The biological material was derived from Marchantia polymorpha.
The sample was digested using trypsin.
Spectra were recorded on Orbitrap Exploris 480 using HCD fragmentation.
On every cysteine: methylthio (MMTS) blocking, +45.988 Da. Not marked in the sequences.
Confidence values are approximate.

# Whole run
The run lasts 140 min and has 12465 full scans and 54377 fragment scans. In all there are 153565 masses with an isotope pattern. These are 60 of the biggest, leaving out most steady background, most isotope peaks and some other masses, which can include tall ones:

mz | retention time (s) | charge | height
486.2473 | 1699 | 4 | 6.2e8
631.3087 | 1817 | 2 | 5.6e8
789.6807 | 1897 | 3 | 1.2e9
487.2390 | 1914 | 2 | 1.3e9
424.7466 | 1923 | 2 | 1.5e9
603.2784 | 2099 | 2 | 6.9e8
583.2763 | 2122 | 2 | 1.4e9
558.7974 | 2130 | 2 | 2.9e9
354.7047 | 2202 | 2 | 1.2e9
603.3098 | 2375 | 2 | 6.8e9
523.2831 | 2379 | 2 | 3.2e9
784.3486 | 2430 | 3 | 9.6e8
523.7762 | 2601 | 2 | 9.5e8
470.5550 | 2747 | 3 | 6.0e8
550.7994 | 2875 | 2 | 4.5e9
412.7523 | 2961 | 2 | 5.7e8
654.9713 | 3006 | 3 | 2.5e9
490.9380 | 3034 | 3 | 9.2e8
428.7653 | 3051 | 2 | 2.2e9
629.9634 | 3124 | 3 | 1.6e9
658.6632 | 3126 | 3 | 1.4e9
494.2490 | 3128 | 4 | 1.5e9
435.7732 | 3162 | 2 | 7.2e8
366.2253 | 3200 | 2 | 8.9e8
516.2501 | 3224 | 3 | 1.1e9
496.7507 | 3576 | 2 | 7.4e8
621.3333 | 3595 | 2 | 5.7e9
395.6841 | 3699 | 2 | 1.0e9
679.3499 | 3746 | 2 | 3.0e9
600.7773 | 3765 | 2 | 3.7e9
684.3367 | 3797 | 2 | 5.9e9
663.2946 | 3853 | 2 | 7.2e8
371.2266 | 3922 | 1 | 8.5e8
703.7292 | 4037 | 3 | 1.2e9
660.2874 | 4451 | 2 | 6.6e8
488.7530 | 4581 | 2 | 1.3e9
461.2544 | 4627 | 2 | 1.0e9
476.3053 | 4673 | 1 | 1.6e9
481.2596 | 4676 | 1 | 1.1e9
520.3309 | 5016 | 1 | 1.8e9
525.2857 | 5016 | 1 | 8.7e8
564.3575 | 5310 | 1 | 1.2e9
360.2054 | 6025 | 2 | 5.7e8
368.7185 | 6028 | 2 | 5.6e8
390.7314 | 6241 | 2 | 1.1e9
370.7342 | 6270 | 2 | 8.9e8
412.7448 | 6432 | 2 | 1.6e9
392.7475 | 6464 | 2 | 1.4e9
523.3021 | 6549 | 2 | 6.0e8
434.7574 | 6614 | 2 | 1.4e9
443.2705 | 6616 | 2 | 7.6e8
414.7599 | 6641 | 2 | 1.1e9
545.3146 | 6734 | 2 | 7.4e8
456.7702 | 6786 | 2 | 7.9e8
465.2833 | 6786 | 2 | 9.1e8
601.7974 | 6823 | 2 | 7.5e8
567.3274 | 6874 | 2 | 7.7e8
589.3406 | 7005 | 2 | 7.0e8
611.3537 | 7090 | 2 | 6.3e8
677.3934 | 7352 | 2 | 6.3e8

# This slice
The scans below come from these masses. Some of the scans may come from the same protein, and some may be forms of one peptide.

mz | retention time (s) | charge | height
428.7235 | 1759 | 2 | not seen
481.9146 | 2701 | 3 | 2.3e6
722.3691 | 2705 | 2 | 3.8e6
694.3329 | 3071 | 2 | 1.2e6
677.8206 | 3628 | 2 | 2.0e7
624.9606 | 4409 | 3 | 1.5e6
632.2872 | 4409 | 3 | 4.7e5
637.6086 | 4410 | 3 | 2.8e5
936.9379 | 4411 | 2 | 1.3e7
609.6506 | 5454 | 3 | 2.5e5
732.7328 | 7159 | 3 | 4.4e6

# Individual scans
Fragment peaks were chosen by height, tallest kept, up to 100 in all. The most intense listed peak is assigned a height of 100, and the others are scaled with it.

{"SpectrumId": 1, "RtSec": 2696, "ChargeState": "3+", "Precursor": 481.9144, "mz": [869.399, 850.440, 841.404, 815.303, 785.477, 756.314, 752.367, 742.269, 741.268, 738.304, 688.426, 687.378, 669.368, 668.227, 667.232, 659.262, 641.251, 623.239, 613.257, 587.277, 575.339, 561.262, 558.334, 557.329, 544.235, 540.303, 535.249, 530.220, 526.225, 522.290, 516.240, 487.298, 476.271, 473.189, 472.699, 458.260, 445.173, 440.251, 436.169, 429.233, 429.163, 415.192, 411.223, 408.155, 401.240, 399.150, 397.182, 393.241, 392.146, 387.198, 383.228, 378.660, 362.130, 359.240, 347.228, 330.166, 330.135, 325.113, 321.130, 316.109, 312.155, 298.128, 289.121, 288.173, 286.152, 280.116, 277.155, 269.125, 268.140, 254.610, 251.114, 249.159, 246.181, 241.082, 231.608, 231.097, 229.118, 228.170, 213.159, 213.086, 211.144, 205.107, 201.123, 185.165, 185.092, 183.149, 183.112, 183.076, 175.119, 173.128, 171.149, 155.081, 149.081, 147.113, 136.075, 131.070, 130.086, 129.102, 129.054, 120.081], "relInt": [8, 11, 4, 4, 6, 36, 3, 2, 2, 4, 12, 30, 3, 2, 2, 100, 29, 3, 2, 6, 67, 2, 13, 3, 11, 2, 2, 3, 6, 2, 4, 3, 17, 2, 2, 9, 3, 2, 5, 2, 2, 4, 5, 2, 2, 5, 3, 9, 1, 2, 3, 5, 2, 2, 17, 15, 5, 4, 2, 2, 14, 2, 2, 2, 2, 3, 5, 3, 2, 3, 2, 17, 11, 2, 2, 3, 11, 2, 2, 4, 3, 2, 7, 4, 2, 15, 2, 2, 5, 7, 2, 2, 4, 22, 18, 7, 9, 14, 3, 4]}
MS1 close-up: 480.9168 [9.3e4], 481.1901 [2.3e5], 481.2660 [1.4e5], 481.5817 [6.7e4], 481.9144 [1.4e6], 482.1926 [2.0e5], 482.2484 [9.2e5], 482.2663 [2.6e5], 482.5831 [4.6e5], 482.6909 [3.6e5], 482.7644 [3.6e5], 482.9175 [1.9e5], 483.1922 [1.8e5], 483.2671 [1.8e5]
Candidate sequences:
#1 EREEDPIVETVK | very strong
From: Uncharacterized protein (AXG93_163s1270, A0A176VCA7)
Ion assignments:
- 147.113: y1
- 246.181: y2
- 347.228: y3
- 476.271: y4
- 575.339: y5
- 288.173: y5²⁺
- 688.426: y6
- 785.477: y7
- 393.241: y7²⁺
- 286.152: b2
- 415.192: b3
- 544.235: b4
- 659.262: b5
- 330.135: b5²⁺
- 756.314: b6
- 378.660: b6²⁺
- 869.399: b7
- 129.102: y1-H2O
- 130.086: y1-NH3
- 228.170: y2-H2O
- 458.260: y4-H2O
- 557.329: y5-H2O
- 268.140: b2-H2O
- 269.125: b2-NH3
- 397.182: b3-H2O
- 526.225: b4-H2O
- 641.251: b5-H2O
- 321.130: b5-H2O²⁺
- 738.304: b6-H2O
- 387.198: a3
- 516.240: a4
- 841.404: a7
- 173.128: int. TV-CO
- 183.112: int. TV-H2O
- 183.149: int. PI-CO
- 185.092: int. DP-CO
- 185.165: int. IV-CO
- 201.123: int. TV
- 211.144: int. PI
- 213.086: int. DP
- 213.159: int. IV
- 229.118: int. VE
- 231.097: int. ET
- 312.155: int. VET-H2O
- 330.166: int. VET
- 429.233: int. VETV
- 530.220: int. REED
- 540.303: int. PIVET
Likely co-fragmented peptide: LYEAQAIR/2 at m/z 482.27, with y1 175.119, b2 277.155, y3 359.240, y4 487.298, y5 558.334, y6 687.378, y7 850.440

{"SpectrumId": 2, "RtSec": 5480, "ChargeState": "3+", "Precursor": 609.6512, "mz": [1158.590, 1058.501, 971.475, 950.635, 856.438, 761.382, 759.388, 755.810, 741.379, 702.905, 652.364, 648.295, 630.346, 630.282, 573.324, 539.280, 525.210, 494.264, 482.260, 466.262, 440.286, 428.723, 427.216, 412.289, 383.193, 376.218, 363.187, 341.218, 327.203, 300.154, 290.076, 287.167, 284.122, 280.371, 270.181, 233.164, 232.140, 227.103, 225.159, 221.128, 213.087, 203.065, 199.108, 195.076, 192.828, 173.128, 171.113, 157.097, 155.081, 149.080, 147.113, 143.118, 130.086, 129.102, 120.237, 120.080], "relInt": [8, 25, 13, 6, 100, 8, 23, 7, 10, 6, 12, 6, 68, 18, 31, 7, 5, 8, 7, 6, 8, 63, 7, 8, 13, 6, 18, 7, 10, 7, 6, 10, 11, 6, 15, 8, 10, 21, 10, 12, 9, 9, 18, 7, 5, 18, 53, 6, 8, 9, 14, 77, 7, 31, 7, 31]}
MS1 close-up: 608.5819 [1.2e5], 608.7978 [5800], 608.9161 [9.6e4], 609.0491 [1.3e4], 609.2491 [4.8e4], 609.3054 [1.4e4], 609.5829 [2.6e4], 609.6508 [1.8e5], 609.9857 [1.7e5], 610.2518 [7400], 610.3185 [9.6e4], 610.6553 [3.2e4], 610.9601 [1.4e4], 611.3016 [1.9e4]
Candidate sequences:
#1 GLVGLETVSDPEGPLSEK | very strong
From: Uncharacterized protein (AXG93_163s1270, A0A176VCA7)
Ion assignments:
- 147.113: y1
- 363.187: y3
- 573.324: y5
- 287.167: y5²⁺
- 630.346: y6
- 759.388: y7
- 856.438: y8
- 428.723: y8²⁺
- 971.475: y9
- 1058.501: y10
- 171.113: b2
- 270.181: b3
- 327.203: b4
- 440.286: b5
- 129.102: y1-H2O
- 130.086: y1-NH3
- 741.379: y7-H2O
- 652.364: b7-H2O
- 143.118: a2
- 412.289: a5
- 155.081: int. GP
- 157.097: int. VG
- 199.108: int. PE-CO
- 203.065: int. SD
- 213.087: int. DP
- 227.103: int. PE
- 284.122: int. PEG
- 300.154: int. GLE
- 427.216: int. PLSE
- 494.264: int. PEGPL

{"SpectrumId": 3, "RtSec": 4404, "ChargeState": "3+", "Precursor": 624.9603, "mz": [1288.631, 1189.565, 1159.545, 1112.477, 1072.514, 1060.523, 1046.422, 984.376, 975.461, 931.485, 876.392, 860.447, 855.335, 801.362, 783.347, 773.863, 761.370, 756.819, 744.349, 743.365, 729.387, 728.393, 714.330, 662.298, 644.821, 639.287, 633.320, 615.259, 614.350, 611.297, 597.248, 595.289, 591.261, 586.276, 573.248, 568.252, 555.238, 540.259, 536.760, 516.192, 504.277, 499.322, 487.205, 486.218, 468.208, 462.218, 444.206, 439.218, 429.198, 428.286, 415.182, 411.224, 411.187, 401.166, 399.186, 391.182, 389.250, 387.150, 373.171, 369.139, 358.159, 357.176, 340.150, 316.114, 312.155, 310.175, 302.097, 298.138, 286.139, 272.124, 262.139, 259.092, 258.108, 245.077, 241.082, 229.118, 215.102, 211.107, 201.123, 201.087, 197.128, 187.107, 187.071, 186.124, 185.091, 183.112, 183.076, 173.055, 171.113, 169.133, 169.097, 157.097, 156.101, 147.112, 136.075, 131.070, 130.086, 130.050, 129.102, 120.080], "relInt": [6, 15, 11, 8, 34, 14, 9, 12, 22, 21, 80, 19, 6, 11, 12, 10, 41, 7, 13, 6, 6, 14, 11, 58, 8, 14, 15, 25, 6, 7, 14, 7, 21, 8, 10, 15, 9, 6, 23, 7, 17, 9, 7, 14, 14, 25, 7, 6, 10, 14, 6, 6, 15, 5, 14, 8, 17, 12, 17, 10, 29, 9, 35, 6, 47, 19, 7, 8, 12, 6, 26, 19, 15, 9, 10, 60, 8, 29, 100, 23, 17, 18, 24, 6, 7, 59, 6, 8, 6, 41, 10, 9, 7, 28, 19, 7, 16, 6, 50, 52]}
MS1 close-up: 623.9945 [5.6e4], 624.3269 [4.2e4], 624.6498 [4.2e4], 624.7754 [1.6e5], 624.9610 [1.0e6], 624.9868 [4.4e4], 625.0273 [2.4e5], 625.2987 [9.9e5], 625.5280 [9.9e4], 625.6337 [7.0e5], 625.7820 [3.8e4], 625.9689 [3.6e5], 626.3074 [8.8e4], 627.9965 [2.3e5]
Candidate sequences:
#1 EVEAGEVSPVDVAEAEDK | very strong
From: Uncharacterized protein (AXG93_163s1270, A0A176VCA7)
Ion assignments:
- 147.112: y1
- 262.139: y2
- 391.182: y3
- 462.218: y4
- 591.261: y5
- 662.298: y6
- 761.370: y7
- 876.392: y8
- 975.461: y9
- 1072.514: y10
- 536.760: y10²⁺
- 1159.545: y11
- 229.118: b2
- 358.159: b3
- 429.198: b4
- 486.218: b5
- 615.259: b6
- 714.330: b7
- 801.362: b8
- 129.102: y1-H2O
- 130.086: y1-NH3
- 373.171: y3-H2O
- 444.206: y4-H2O
- 573.248: y5-H2O
- 211.107: b2-H2O
- 340.150: b3-H2O
- 411.187: b4-H2O
- 468.208: b5-H2O
- 597.248: b6-H2O
- 783.347: b8-H2O
- 201.123: a2
- 157.097: int. SP-CO
- 169.097: int. VS-H2O
- 169.133: int. PV-CO
- 171.113: int. VA
- 183.076: int. EA-H2O
- 185.091: int. SP
- 187.071: int. GE
- 187.107: int. VS
- 197.128: int. PV
- 201.087: int. EA
- 215.102: int. VD
- 245.077: int. ED
- 258.108: int. EAG
- 272.124: int. AEA
- 286.139: int. GEV
- 312.155: int. PVD
- 316.114: int. AED
- 357.176: int. VEAG
- 387.150: int. EAGE
- 399.186: int. SPVD
- 401.166: int. AEAE
- 411.224: int. PVDV
- 415.182: int. DVAE

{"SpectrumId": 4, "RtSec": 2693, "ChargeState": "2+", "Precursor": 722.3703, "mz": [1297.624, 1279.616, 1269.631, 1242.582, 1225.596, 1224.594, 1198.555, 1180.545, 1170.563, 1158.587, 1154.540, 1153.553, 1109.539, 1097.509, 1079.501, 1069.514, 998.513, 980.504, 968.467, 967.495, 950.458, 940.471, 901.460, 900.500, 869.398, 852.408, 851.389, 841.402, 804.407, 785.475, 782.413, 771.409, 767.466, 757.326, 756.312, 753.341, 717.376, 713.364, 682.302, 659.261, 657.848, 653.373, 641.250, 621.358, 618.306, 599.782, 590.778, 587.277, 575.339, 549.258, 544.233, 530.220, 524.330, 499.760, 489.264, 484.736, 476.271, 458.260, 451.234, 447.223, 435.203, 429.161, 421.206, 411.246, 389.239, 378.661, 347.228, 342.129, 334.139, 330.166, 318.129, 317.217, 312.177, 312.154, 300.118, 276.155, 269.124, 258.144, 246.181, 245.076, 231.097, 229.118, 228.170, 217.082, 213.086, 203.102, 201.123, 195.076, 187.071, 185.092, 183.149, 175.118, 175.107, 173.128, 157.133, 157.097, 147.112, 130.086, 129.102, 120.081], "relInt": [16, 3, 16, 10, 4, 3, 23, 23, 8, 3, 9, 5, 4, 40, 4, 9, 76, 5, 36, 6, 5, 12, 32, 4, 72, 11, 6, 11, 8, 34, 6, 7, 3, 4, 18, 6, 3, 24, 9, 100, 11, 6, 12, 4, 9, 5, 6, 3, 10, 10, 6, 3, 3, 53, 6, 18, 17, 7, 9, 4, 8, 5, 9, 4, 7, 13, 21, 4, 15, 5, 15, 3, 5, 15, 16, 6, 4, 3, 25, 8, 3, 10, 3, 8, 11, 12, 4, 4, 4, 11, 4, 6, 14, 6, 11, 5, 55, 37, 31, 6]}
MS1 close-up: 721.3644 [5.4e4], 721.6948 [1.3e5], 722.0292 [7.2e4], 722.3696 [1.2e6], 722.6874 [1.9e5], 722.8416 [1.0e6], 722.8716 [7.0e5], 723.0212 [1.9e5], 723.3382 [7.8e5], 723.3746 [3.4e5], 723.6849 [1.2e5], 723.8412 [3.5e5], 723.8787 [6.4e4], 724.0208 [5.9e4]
Same neutral mass as scan 1, at another charge and at about the same time. Shared peaks include scan 1's b6²⁺, b7, y1, y2, y3, y4, y5 and y7.
Candidate sequences:
#1 EREEDPIVETVK | very strong
From: Uncharacterized protein (AXG93_163s1270, A0A176VCA7)
Ion assignments:
- 147.112: y1
- 246.181: y2
- 347.228: y3
- 476.271: y4
- 575.339: y5
- 785.475: y7
- 900.500: y8
- 1158.587: y10
- 657.848: y11²⁺
- 544.233: b4
- 659.261: b5
- 756.312: b6
- 378.661: b6²⁺
- 869.398: b7
- 435.203: b7²⁺
- 968.467: b8
- 484.736: b8²⁺
- 1097.509: b9
- 549.258: b9²⁺
- 1198.555: b10
- 599.782: b10²⁺
- 1297.624: b11
- 129.102: y1-H2O
- 130.086: y1-NH3
- 228.170: y2-H2O
- 458.260: y4-H2O
- 767.466: y7-H2O
- 269.124: b2-NH3
- 641.250: b5-H2O
- 851.389: b7-H2O
- 950.458: b8-H2O
- 1079.501: b9-H2O
- 1180.545: b10-H2O
- 590.778: b10-H2O²⁺
- 1279.616: b11-H2O
- 841.402: a7
- 940.471: a8
- 1069.514: a9
- 1170.563: a10
- 1269.631: a11
- 713.364: prec-H2O²⁺
- 173.128: int. TV-CO
- 185.092: int. DP-CO
- 201.123: int. TV
- 213.086: int. DP
- 217.082: int. ED-CO
- 229.118: int. VE
- 231.097: int. ET
- 245.076: int. ED
- 312.154: int. VET-H2O
- 330.166: int. VET
- 342.129: int. EDP
- 530.220: int. REED
Likely co-fragmented peptide: TTDEPPSVEGDAVK/2 at m/z 722.84, with b2 203.102, y3 317.217, b3 318.129, y5 489.264, y6 618.306, y7 717.376, y8 804.407, y9 901.460, y10 998.513, y12 1242.582

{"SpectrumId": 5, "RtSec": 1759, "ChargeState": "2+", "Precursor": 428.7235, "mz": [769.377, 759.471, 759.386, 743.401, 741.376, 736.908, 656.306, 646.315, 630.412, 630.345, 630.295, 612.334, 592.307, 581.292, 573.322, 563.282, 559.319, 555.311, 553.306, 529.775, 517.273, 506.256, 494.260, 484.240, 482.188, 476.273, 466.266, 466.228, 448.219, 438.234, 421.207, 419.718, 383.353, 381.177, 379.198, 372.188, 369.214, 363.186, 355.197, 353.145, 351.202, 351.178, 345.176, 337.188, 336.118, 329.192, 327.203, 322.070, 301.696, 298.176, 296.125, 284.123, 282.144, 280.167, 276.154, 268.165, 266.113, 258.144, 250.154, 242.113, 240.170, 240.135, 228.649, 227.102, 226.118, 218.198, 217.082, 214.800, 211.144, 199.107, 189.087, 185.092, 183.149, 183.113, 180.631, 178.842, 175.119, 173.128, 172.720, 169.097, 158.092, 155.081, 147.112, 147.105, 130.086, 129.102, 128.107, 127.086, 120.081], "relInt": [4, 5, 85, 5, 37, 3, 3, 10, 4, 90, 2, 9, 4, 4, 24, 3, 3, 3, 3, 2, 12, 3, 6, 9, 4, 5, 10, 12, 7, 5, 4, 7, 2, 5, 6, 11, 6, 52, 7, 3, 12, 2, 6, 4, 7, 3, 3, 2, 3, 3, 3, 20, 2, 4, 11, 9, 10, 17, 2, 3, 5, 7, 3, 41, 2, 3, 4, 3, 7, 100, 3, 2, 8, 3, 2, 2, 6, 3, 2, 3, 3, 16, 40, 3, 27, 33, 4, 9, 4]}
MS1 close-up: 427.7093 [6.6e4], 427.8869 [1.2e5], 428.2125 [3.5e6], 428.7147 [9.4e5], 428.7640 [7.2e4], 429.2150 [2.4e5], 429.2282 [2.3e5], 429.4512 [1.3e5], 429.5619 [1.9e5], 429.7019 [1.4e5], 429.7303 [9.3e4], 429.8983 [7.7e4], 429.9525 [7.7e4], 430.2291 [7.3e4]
Against scan 2, the neutral mass is about 970.50 Da lighter. The peaks in common include that scan's y1, y3, y5, y6 and y7.
Candidate sequences:
#1 PEGPLSEK | very strong
From: Uncharacterized protein (AXG93_163s1270, A0A176VCA7)
Ion assignments:
- 147.112: y1
- 276.154: y2
- 363.186: y3
- 476.273: y4
- 573.322: y5
- 630.345: y6
- 759.386: y7
- 227.102: b2
- 284.123: b3
- 381.177: b4
- 494.260: b5
- 581.292: b6
- 129.102: y1-H2O
- 130.086: y1-NH3
- 258.144: y2-H2O
- 345.176: y3-H2O
- 555.311: y5-H2O
- 612.334: y6-H2O
- 741.376: y7-H2O
- 266.113: b3-H2O
- 563.282: b6-H2O
- 199.107: a2
- 466.266: a5
- 419.718: prec-H2O²⁺
- 127.086: int. GP-CO
- 155.081: int. GP
- 183.149: int. PL-CO
- 189.087: int. SE-CO
- 211.144: int. PL
- 217.082: int. SE
- 268.165: int. GPL
- 280.167: int. PLS-H2O
- 298.176: int. PLS
- 355.197: int. GPLS

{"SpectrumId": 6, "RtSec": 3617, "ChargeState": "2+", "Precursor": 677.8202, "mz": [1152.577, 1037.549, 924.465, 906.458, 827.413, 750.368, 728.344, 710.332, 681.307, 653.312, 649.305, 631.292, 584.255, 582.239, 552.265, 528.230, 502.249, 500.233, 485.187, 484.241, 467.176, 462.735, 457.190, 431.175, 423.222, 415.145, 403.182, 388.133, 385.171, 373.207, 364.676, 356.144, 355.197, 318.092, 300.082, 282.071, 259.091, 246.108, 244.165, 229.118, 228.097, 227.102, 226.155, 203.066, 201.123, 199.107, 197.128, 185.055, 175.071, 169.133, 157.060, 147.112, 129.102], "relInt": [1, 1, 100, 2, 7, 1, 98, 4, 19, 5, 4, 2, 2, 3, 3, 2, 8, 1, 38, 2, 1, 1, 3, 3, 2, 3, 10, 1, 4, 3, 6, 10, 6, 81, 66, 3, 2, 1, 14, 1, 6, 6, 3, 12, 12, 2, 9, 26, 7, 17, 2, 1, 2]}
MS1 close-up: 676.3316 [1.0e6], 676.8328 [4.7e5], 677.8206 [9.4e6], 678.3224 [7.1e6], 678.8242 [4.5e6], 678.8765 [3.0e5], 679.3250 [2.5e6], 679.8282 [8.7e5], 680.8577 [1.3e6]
Candidate sequences:
#1 DSDIPVPEEEPK | very strong
From: Uncharacterized protein (AXG93_163s1270, A0A176VCA7)
Ion assignments:
- 147.112: y1
- 244.165: y2
- 373.207: y3
- 502.249: y4
- 631.292: y5
- 728.344: y6
- 364.676: y6²⁺
- 827.413: y7
- 924.465: y8
- 462.735: y8²⁺
- 1037.549: y9
- 1152.577: y10
- 203.066: b2
- 318.092: b3
- 431.175: b4
- 528.230: b5
- 129.102: y1-H2O
- 226.155: y2-H2O
- 355.197: y3-H2O
- 484.241: y4-H2O
- 710.332: y6-H2O
- 906.458: y8-H2O
- 185.055: b2-H2O
- 300.082: b3-H2O
- 175.071: a2
- 403.182: a4
- 500.233: a5
- 169.133: int. PV-CO
- 197.128: int. PV
- 199.107: int. PE-CO
- 201.123: int. DI-CO
- 227.102: int. PE
- 229.118: int. DI
- 259.091: int. EE
- 356.144: int. PEE
- 388.133: int. EEE
- 423.222: int. PVPE
- 485.187: int. PEEE
- 552.265: int. PVPEE
- 582.239: int. PEEEP
- 681.307: int. PVPEEE

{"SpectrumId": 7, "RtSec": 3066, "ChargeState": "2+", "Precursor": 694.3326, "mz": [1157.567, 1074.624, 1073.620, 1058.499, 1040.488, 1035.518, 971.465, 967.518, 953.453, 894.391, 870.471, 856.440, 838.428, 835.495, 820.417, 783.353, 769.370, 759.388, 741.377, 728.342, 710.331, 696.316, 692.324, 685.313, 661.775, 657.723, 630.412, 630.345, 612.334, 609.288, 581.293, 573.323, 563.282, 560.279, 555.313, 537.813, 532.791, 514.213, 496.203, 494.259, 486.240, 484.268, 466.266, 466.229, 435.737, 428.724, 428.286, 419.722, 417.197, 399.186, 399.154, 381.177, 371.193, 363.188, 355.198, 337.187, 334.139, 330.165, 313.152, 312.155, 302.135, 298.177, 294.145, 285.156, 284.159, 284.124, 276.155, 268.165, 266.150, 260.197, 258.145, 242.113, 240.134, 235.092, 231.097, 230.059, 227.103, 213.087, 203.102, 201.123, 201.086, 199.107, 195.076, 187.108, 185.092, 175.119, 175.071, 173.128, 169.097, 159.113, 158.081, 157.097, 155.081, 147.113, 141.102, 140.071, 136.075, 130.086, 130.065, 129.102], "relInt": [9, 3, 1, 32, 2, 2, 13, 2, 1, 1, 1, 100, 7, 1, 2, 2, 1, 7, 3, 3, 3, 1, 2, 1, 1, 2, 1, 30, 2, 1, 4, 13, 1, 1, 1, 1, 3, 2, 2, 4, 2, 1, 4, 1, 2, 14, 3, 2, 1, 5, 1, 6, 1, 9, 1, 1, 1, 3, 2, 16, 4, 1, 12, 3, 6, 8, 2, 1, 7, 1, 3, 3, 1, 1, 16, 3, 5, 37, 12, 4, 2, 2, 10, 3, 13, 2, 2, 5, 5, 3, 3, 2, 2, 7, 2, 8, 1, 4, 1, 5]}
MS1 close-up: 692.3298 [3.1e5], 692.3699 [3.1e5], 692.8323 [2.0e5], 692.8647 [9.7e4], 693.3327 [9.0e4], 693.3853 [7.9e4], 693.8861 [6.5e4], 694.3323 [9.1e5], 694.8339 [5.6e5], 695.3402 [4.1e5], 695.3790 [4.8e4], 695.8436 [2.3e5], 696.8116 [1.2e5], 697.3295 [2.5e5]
Compared with scan 2, this peptide measures about 439.28 Da lighter. Shared peaks include that scan's y3, y5, y6, y7, y8, y8²⁺, y9 and y10.
Candidate sequences:
#1 ETVSDPEGPLSEK | very strong
From: Uncharacterized protein (AXG93_163s1270, A0A176VCA7)
Ion assignments:
- 147.113: y1
- 276.155: y2
- 363.188: y3
- 573.323: y5
- 630.345: y6
- 759.388: y7
- 856.440: y8
- 428.724: y8²⁺
- 971.465: y9
- 486.240: y9²⁺
- 1058.499: y10
- 1157.567: y11
- 231.097: b2
- 330.165: b3
- 417.197: b4
- 129.102: y1-H2O
- 130.086: y1-NH3
- 258.145: y2-H2O
- 555.313: y5-H2O
- 612.334: y6-H2O
- 741.377: y7-H2O
- 371.193: y7-H2O²⁺
- 838.428: y8-H2O
- 419.722: y8-H2O²⁺
- 953.453: y9-H2O
- 1040.488: y10-H2O
- 213.087: b2-H2O
- 312.155: b3-H2O
- 399.186: b4-H2O
- 514.213: b5-H2O
- 894.391: b9-H2O
- 203.102: a2
- 155.081: int. GP
- 159.113: int. VS-CO
- 169.097: int. VS-H2O
- 173.128: int. TV-CO
- 187.108: int. VS
- 199.107: int. PE-CO
- 201.123: int. TV
- 227.103: int. PE
- 268.165: int. GPL
- 284.124: int. PEG
- 298.177: int. PLS
- 302.135: int. VSD
- 355.198: int. GPLS
- 381.177: int. PEGP
- 494.259: int. PEGPL
- 581.293: int. PEGPLS

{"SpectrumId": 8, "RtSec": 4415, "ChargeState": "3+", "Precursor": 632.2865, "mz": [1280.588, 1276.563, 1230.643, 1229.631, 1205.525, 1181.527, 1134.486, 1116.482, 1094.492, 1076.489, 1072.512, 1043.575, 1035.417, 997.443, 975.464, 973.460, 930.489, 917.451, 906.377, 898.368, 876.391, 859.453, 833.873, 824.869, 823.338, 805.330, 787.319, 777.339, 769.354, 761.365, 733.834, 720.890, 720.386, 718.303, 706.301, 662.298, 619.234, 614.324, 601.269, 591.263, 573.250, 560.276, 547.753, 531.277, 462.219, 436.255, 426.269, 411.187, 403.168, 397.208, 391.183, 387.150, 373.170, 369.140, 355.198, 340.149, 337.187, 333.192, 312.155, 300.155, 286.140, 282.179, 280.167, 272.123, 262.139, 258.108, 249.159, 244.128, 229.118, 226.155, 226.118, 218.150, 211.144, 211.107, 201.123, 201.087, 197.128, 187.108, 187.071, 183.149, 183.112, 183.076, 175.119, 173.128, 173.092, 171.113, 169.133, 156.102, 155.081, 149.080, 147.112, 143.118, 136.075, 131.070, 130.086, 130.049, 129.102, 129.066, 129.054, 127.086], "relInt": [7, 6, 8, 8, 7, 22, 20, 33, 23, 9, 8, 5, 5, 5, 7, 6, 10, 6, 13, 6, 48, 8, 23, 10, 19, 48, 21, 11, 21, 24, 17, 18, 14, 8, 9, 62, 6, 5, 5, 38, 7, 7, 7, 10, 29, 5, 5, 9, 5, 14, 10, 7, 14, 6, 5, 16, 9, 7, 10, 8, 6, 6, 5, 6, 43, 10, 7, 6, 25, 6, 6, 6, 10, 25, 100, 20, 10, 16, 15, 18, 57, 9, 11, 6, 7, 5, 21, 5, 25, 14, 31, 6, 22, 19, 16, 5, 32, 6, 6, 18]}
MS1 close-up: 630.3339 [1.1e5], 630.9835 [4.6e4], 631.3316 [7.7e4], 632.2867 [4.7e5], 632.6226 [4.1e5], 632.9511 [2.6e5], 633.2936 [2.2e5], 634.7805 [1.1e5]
Relative to scan 3, the neutral mass is about 21.98 Da heavier. The peaks in common include that scan's b2, y1, y2, y3, y4, y5, y6 and y7. Moved by the same mass, divided by the ion's charge: that scan's y8 to 898.368, y9 to 997.443, y10 to 1094.492, y10²⁺ to 547.753, y11 to 1181.527.
Candidate sequences:
#1 EVEAGEVSPVDVAEAEDK plus a sodium ion in place of a proton (+21.982 Da), site not determined | strong
From: Uncharacterized protein (AXG93_163s1270, A0A176VCA7)
Ion assignments:
- 147.112: y1
- 262.139: y2
- 391.183: y3
- 462.219: y4
- 591.263: y5
- 662.298: y6
- 761.365: y7
- 898.368: y8
- 997.443: y9
- 1094.492: y10
- 547.753: y10²⁺
- 1181.527: y11
- 1280.588: y12
- 733.834: y14²⁺
- 769.354: y15²⁺
- 833.873: y16²⁺
- 229.118: b2
- 1134.486: b11
- 129.102: y1-H2O
- 130.086: y1-NH3
- 244.128: y2-H2O
- 373.170: y3-H2O
- 573.250: y5-H2O
- 1076.489: y10-H2O
- 824.869: y16-H2O²⁺
- 211.107: b2-H2O
- 340.149: b3-H2O
- 411.187: b4-H2O
- 1116.482: b11-H2O
- 201.123: a2
- 129.066: int. AG
- 143.118: int. VA-CO
- 169.133: int. PV-CO
- 171.113: int. VA
- 173.092: int. EA-CO
- 183.076: int. EA-H2O
- 187.071: int. GE
- 187.108: int. VS
- 197.128: int. PV
- 201.087: int. EA
- 258.108: int. EAG
- 272.123: int. AEA
- 286.140: int. GEV
- 300.155: int. VEA
- 387.150: int. EAGE

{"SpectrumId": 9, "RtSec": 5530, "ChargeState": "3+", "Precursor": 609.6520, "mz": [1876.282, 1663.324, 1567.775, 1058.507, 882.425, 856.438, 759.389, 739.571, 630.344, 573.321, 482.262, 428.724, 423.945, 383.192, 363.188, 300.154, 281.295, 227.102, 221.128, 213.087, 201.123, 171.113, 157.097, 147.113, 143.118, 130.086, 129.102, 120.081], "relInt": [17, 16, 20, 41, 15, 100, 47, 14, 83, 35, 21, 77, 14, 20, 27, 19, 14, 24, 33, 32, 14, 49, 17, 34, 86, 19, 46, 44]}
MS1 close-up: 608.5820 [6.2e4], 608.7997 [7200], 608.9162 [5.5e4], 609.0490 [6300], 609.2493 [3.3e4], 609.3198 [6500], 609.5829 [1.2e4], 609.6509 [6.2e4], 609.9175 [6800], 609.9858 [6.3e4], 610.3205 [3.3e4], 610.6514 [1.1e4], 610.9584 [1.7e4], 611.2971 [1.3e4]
The same precursor as scan 2. Shared peaks include scan 2's y1, y3, y5, y6, y7, y8, y8²⁺ and y10.
Candidate sequences:
#1 GLVGLETVSDPEGPLSEK | strong
From: Uncharacterized protein (AXG93_163s1270, A0A176VCA7)
Ion assignments:
- 147.113: y1
- 363.188: y3
- 573.321: y5
- 630.344: y6
- 759.389: y7
- 856.438: y8
- 428.724: y8²⁺
- 1058.507: y10
- 171.113: b2
- 129.102: y1-H2O
- 130.086: y1-NH3
- 143.118: a2
- 157.097: int. VG
- 201.123: int. TV
- 213.087: int. DP
- 227.102: int. PE
- 300.154: int. GLE

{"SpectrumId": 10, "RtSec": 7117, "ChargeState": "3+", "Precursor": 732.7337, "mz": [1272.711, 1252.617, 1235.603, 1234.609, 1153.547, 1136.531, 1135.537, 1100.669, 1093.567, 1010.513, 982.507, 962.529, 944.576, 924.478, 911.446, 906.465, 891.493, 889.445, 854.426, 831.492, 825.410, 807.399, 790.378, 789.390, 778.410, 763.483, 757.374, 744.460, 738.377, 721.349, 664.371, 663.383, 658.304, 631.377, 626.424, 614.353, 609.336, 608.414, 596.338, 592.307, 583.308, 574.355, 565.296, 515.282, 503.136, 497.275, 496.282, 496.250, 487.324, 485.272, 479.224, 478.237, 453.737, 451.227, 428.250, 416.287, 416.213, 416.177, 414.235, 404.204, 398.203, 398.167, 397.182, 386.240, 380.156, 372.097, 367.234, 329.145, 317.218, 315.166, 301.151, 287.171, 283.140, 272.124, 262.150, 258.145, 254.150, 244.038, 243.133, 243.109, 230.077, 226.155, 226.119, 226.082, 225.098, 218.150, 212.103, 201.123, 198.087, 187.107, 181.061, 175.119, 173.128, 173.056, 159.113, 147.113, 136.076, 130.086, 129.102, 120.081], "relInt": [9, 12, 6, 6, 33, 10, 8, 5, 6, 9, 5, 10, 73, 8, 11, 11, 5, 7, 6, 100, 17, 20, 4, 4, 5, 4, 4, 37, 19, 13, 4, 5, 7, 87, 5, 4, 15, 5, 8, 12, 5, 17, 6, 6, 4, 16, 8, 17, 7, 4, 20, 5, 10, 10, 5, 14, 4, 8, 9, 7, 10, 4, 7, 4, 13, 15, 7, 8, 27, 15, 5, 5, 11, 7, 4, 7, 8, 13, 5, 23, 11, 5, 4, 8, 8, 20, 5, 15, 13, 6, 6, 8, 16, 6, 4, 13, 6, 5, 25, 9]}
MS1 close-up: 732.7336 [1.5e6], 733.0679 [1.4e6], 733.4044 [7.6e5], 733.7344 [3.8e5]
Candidate sequences:
#1 QNPGVLESVGDGVISIGSAVVAK | very strong
From: Uncharacterized protein (AXG93_163s1270, A0A176VCA7)
Ion assignments:
- 147.113: y1
- 218.150: y2
- 317.218: y3
- 159.113: y3²⁺
- 416.287: y4
- 487.324: y5
- 574.355: y6
- 631.377: y7
- 744.460: y8
- 831.492: y9
- 944.576: y10
- 1100.669: y12
- 1272.711: y14
- 243.109: b2
- 397.182: b4
- 496.250: b5
- 609.336: b6
- 738.377: b7
- 825.410: b8
- 924.478: b9
- 1153.547: b12
- 1252.617: b13
- 129.102: y1-H2O
- 130.086: y1-NH3
- 201.123: y2-NH3
- 614.353: y7-NH3
- 225.098: b2-H2O
- 226.082: b2-NH3
- 380.156: b4-NH3
- 478.237: b5-H2O
- 479.224: b5-NH3
- 592.307: b6-NH3
- 721.349: b7-NH3
- 807.399: b8-H2O
- 906.465: b9-H2O
- 1135.537: b12-H2O
- 1234.609: b13-H2O
- 173.056: int. GD
- 187.107: int. SV
- 212.103: int. NP
- 230.077: int. GDG
- 243.133: int. LE
- 254.150: int. PGV
- 258.145: int. SIG
- 272.124: int. VGD
- 315.166: int. GSAV
- 329.145: int. VGDG
- 367.234: int. PGVL
- 583.308: int. PGVLES
- 1136.531: b12-H2O+i
- 1235.603: b13-H2O+i

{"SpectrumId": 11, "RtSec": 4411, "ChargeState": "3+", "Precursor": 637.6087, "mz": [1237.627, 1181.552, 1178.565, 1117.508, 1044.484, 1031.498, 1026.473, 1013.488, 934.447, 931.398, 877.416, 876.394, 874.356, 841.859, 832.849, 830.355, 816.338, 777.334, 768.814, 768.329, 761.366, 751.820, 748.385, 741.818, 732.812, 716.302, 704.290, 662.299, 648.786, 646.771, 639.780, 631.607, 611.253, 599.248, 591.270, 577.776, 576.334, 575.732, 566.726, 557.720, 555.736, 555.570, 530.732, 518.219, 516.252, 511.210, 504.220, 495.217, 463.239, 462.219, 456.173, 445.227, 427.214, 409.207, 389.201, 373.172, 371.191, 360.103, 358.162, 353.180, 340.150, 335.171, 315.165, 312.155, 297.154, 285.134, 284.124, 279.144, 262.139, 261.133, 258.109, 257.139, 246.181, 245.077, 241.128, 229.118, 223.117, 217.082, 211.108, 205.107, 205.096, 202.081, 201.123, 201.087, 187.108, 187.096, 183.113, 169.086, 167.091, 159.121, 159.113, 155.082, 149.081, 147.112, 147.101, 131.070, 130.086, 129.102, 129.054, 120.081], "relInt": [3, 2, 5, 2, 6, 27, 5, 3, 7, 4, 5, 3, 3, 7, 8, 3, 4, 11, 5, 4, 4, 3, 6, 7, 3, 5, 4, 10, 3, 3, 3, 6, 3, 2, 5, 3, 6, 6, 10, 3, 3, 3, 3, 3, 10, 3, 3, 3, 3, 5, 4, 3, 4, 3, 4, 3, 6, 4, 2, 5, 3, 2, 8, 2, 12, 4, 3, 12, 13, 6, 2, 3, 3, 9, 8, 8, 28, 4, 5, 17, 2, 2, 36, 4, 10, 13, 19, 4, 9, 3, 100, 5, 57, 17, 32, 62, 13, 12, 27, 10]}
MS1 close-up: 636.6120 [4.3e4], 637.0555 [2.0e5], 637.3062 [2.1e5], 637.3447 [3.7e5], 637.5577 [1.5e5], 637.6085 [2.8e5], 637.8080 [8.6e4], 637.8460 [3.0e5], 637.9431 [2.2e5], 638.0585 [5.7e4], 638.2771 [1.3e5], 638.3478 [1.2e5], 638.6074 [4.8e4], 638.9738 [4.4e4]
Compared with scan 3, this peptide measures about 37.95 Da heavier. Recurring here: scan 3's b2, b3, y1, y2, y4, y5, y6 and y7. Moved by the same mass, divided by the ion's charge: that scan's y10²⁺ to 555.736.
Candidate sequences:
#1 EVEAGEVSPVDVAEAEDK with a calcium ion in place of two protons (+37.947 Da); the site is not settled | strong
From: Uncharacterized protein (AXG93_163s1270, A0A176VCA7)
Ion assignments:
- 147.112: y1
- 262.139: y2
- 462.219: y4
- 591.270: y5
- 662.299: y6
- 761.366: y7
- 555.736: y10²⁺
- 599.248: y11²⁺
- 648.786: y12²⁺
- 741.818: y14²⁺
- 777.334: y15²⁺
- 841.859: y16²⁺
- 229.118: b2
- 358.162: b3
- 129.102: y1-H2O
- 130.086: y1-NH3
- 373.172: y3-H2O
- 639.780: y12-H2O²⁺
- 732.812: y14-H2O²⁺
- 768.329: y15-H2O²⁺
- 768.814: y15-NH3²⁺
- 832.849: y16-H2O²⁺
- 211.108: b2-H2O
- 340.150: b3-H2O
- 201.123: a2
- 631.607: prec-H2O³⁺
- 258.109: int. EAG
- 371.191: int. VAEA

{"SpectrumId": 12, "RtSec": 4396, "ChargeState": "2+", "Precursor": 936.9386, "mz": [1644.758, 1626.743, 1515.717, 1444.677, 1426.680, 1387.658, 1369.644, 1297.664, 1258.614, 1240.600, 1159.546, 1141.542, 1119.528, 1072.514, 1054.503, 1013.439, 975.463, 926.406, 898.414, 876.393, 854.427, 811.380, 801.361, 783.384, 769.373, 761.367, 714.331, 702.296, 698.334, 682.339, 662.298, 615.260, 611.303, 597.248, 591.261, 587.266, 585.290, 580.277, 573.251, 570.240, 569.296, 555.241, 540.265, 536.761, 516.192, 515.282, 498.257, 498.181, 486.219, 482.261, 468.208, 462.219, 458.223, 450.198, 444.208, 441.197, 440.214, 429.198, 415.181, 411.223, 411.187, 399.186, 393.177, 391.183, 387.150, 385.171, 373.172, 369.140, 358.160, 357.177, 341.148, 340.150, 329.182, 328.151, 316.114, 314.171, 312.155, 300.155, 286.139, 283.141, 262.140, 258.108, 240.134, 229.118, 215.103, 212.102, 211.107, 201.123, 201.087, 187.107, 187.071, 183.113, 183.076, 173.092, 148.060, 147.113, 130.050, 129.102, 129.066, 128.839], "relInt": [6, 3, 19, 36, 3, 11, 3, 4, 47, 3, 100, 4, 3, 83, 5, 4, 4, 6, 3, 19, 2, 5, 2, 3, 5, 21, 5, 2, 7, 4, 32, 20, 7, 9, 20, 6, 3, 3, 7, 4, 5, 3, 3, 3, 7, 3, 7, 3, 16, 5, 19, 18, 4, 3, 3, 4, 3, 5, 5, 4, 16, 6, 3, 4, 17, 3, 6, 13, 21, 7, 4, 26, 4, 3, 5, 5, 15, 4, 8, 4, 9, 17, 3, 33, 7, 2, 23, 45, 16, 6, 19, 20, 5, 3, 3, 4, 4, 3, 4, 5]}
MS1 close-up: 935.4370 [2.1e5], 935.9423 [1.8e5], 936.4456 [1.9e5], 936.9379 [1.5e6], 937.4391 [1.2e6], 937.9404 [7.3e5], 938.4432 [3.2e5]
The same neutral mass as scan 3, in a different charge state and at about the same time. The peaks in common include scan 3's y5, y6, y7, y8, y9, y10, y10²⁺ and y11.
Candidate sequences:
#1 EVEAGEVSPVDVAEAEDK | very strong
From: Uncharacterized protein (AXG93_163s1270, A0A176VCA7)
Ion assignments:
- 147.113: y1
- 262.140: y2
- 391.183: y3
- 462.219: y4
- 591.261: y5
- 662.298: y6
- 761.367: y7
- 876.393: y8
- 975.463: y9
- 1072.514: y10
- 536.761: y10²⁺
- 1159.546: y11
- 580.277: y11²⁺
- 1258.614: y12
- 1387.658: y13
- 1444.677: y14
- 1515.717: y15
- 1644.758: y16
- 229.118: b2
- 358.160: b3
- 429.198: b4
- 486.219: b5
- 615.260: b6
- 714.331: b7
- 801.361: b8
- 898.414: b9
- 129.102: y1-H2O
- 373.172: y3-H2O
- 444.208: y4-H2O
- 573.251: y5-H2O
- 1054.503: y10-H2O
- 1141.542: y11-H2O
- 1240.600: y12-H2O
- 1369.644: y13-H2O
- 1426.680: y14-H2O
- 1626.743: y16-H2O
- 211.107: b2-H2O
- 340.150: b3-H2O
- 411.187: b4-H2O
- 468.208: b5-H2O
- 597.248: b6-H2O
- 201.123: a2
- 458.223: a5
- 587.266: a6
- 129.066: int. AG
- 173.092: int. EA-CO
- 183.076: int. EA-H2O
- 187.071: int. GE
- 187.107: int. VS
- 201.087: int. EA
- 215.103: int. VD
- 258.108: int. EAG
- 286.139: int. GEV
- 300.155: int. VEA
- 312.155: int. PVD
- 314.171: int. VDV
- 316.114: int. AED
- 357.177: int. VEAG
- 387.150: int. EAGE
- 399.186: int. SPVD
- 411.223: int. PVDV
- 415.181: int. DVAE
- 482.261: int. PVDVA
- 611.303: int. PVDVAE

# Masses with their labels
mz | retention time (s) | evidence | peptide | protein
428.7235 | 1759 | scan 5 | PEGPLSEK | Uncharacterized protein (A0A176VCA7)
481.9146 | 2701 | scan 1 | EREEDPIVETVK | Uncharacterized protein (A0A176VCA7)
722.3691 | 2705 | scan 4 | EREEDPIVETVK | Uncharacterized protein (A0A176VCA7)
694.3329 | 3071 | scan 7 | ETVSDPEGPLSEK | Uncharacterized protein (A0A176VCA7)
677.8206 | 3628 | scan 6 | DSDIPVPEEEPK | Uncharacterized protein (A0A176VCA7)
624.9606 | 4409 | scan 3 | EVEAGEVSPVDVAEAEDK | Uncharacterized protein (A0A176VCA7)
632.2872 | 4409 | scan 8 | EVEAGEVSPVDVAEAEDK with a sodium ion in place of a proton (+21.982 Da); the site is not settled | Uncharacterized protein (A0A176VCA7)
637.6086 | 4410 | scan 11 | EVEAGEVSPVDVAEAEDK plus a calcium ion in place of two protons (+37.947 Da), site not determined | Uncharacterized protein (A0A176VCA7)
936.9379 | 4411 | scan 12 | EVEAGEVSPVDVAEAEDK | Uncharacterized protein (A0A176VCA7)
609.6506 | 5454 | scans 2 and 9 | GLVGLETVSDPEGPLSEK | Uncharacterized protein (A0A176VCA7)
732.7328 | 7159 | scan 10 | QNPGVLESVGDGVISIGSAVVAK | Uncharacterized protein (A0A176VCA7)

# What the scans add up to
- Scans 1, 2, 3, 4, 5, 6, 7, 8, 9, 10, 11 and 12: 7 peptides of Uncharacterized protein (AXG93_163s1270, A0A176VCA7). These scans cover residues 545-591, 594-611 and 632-649 of its 1384 residues.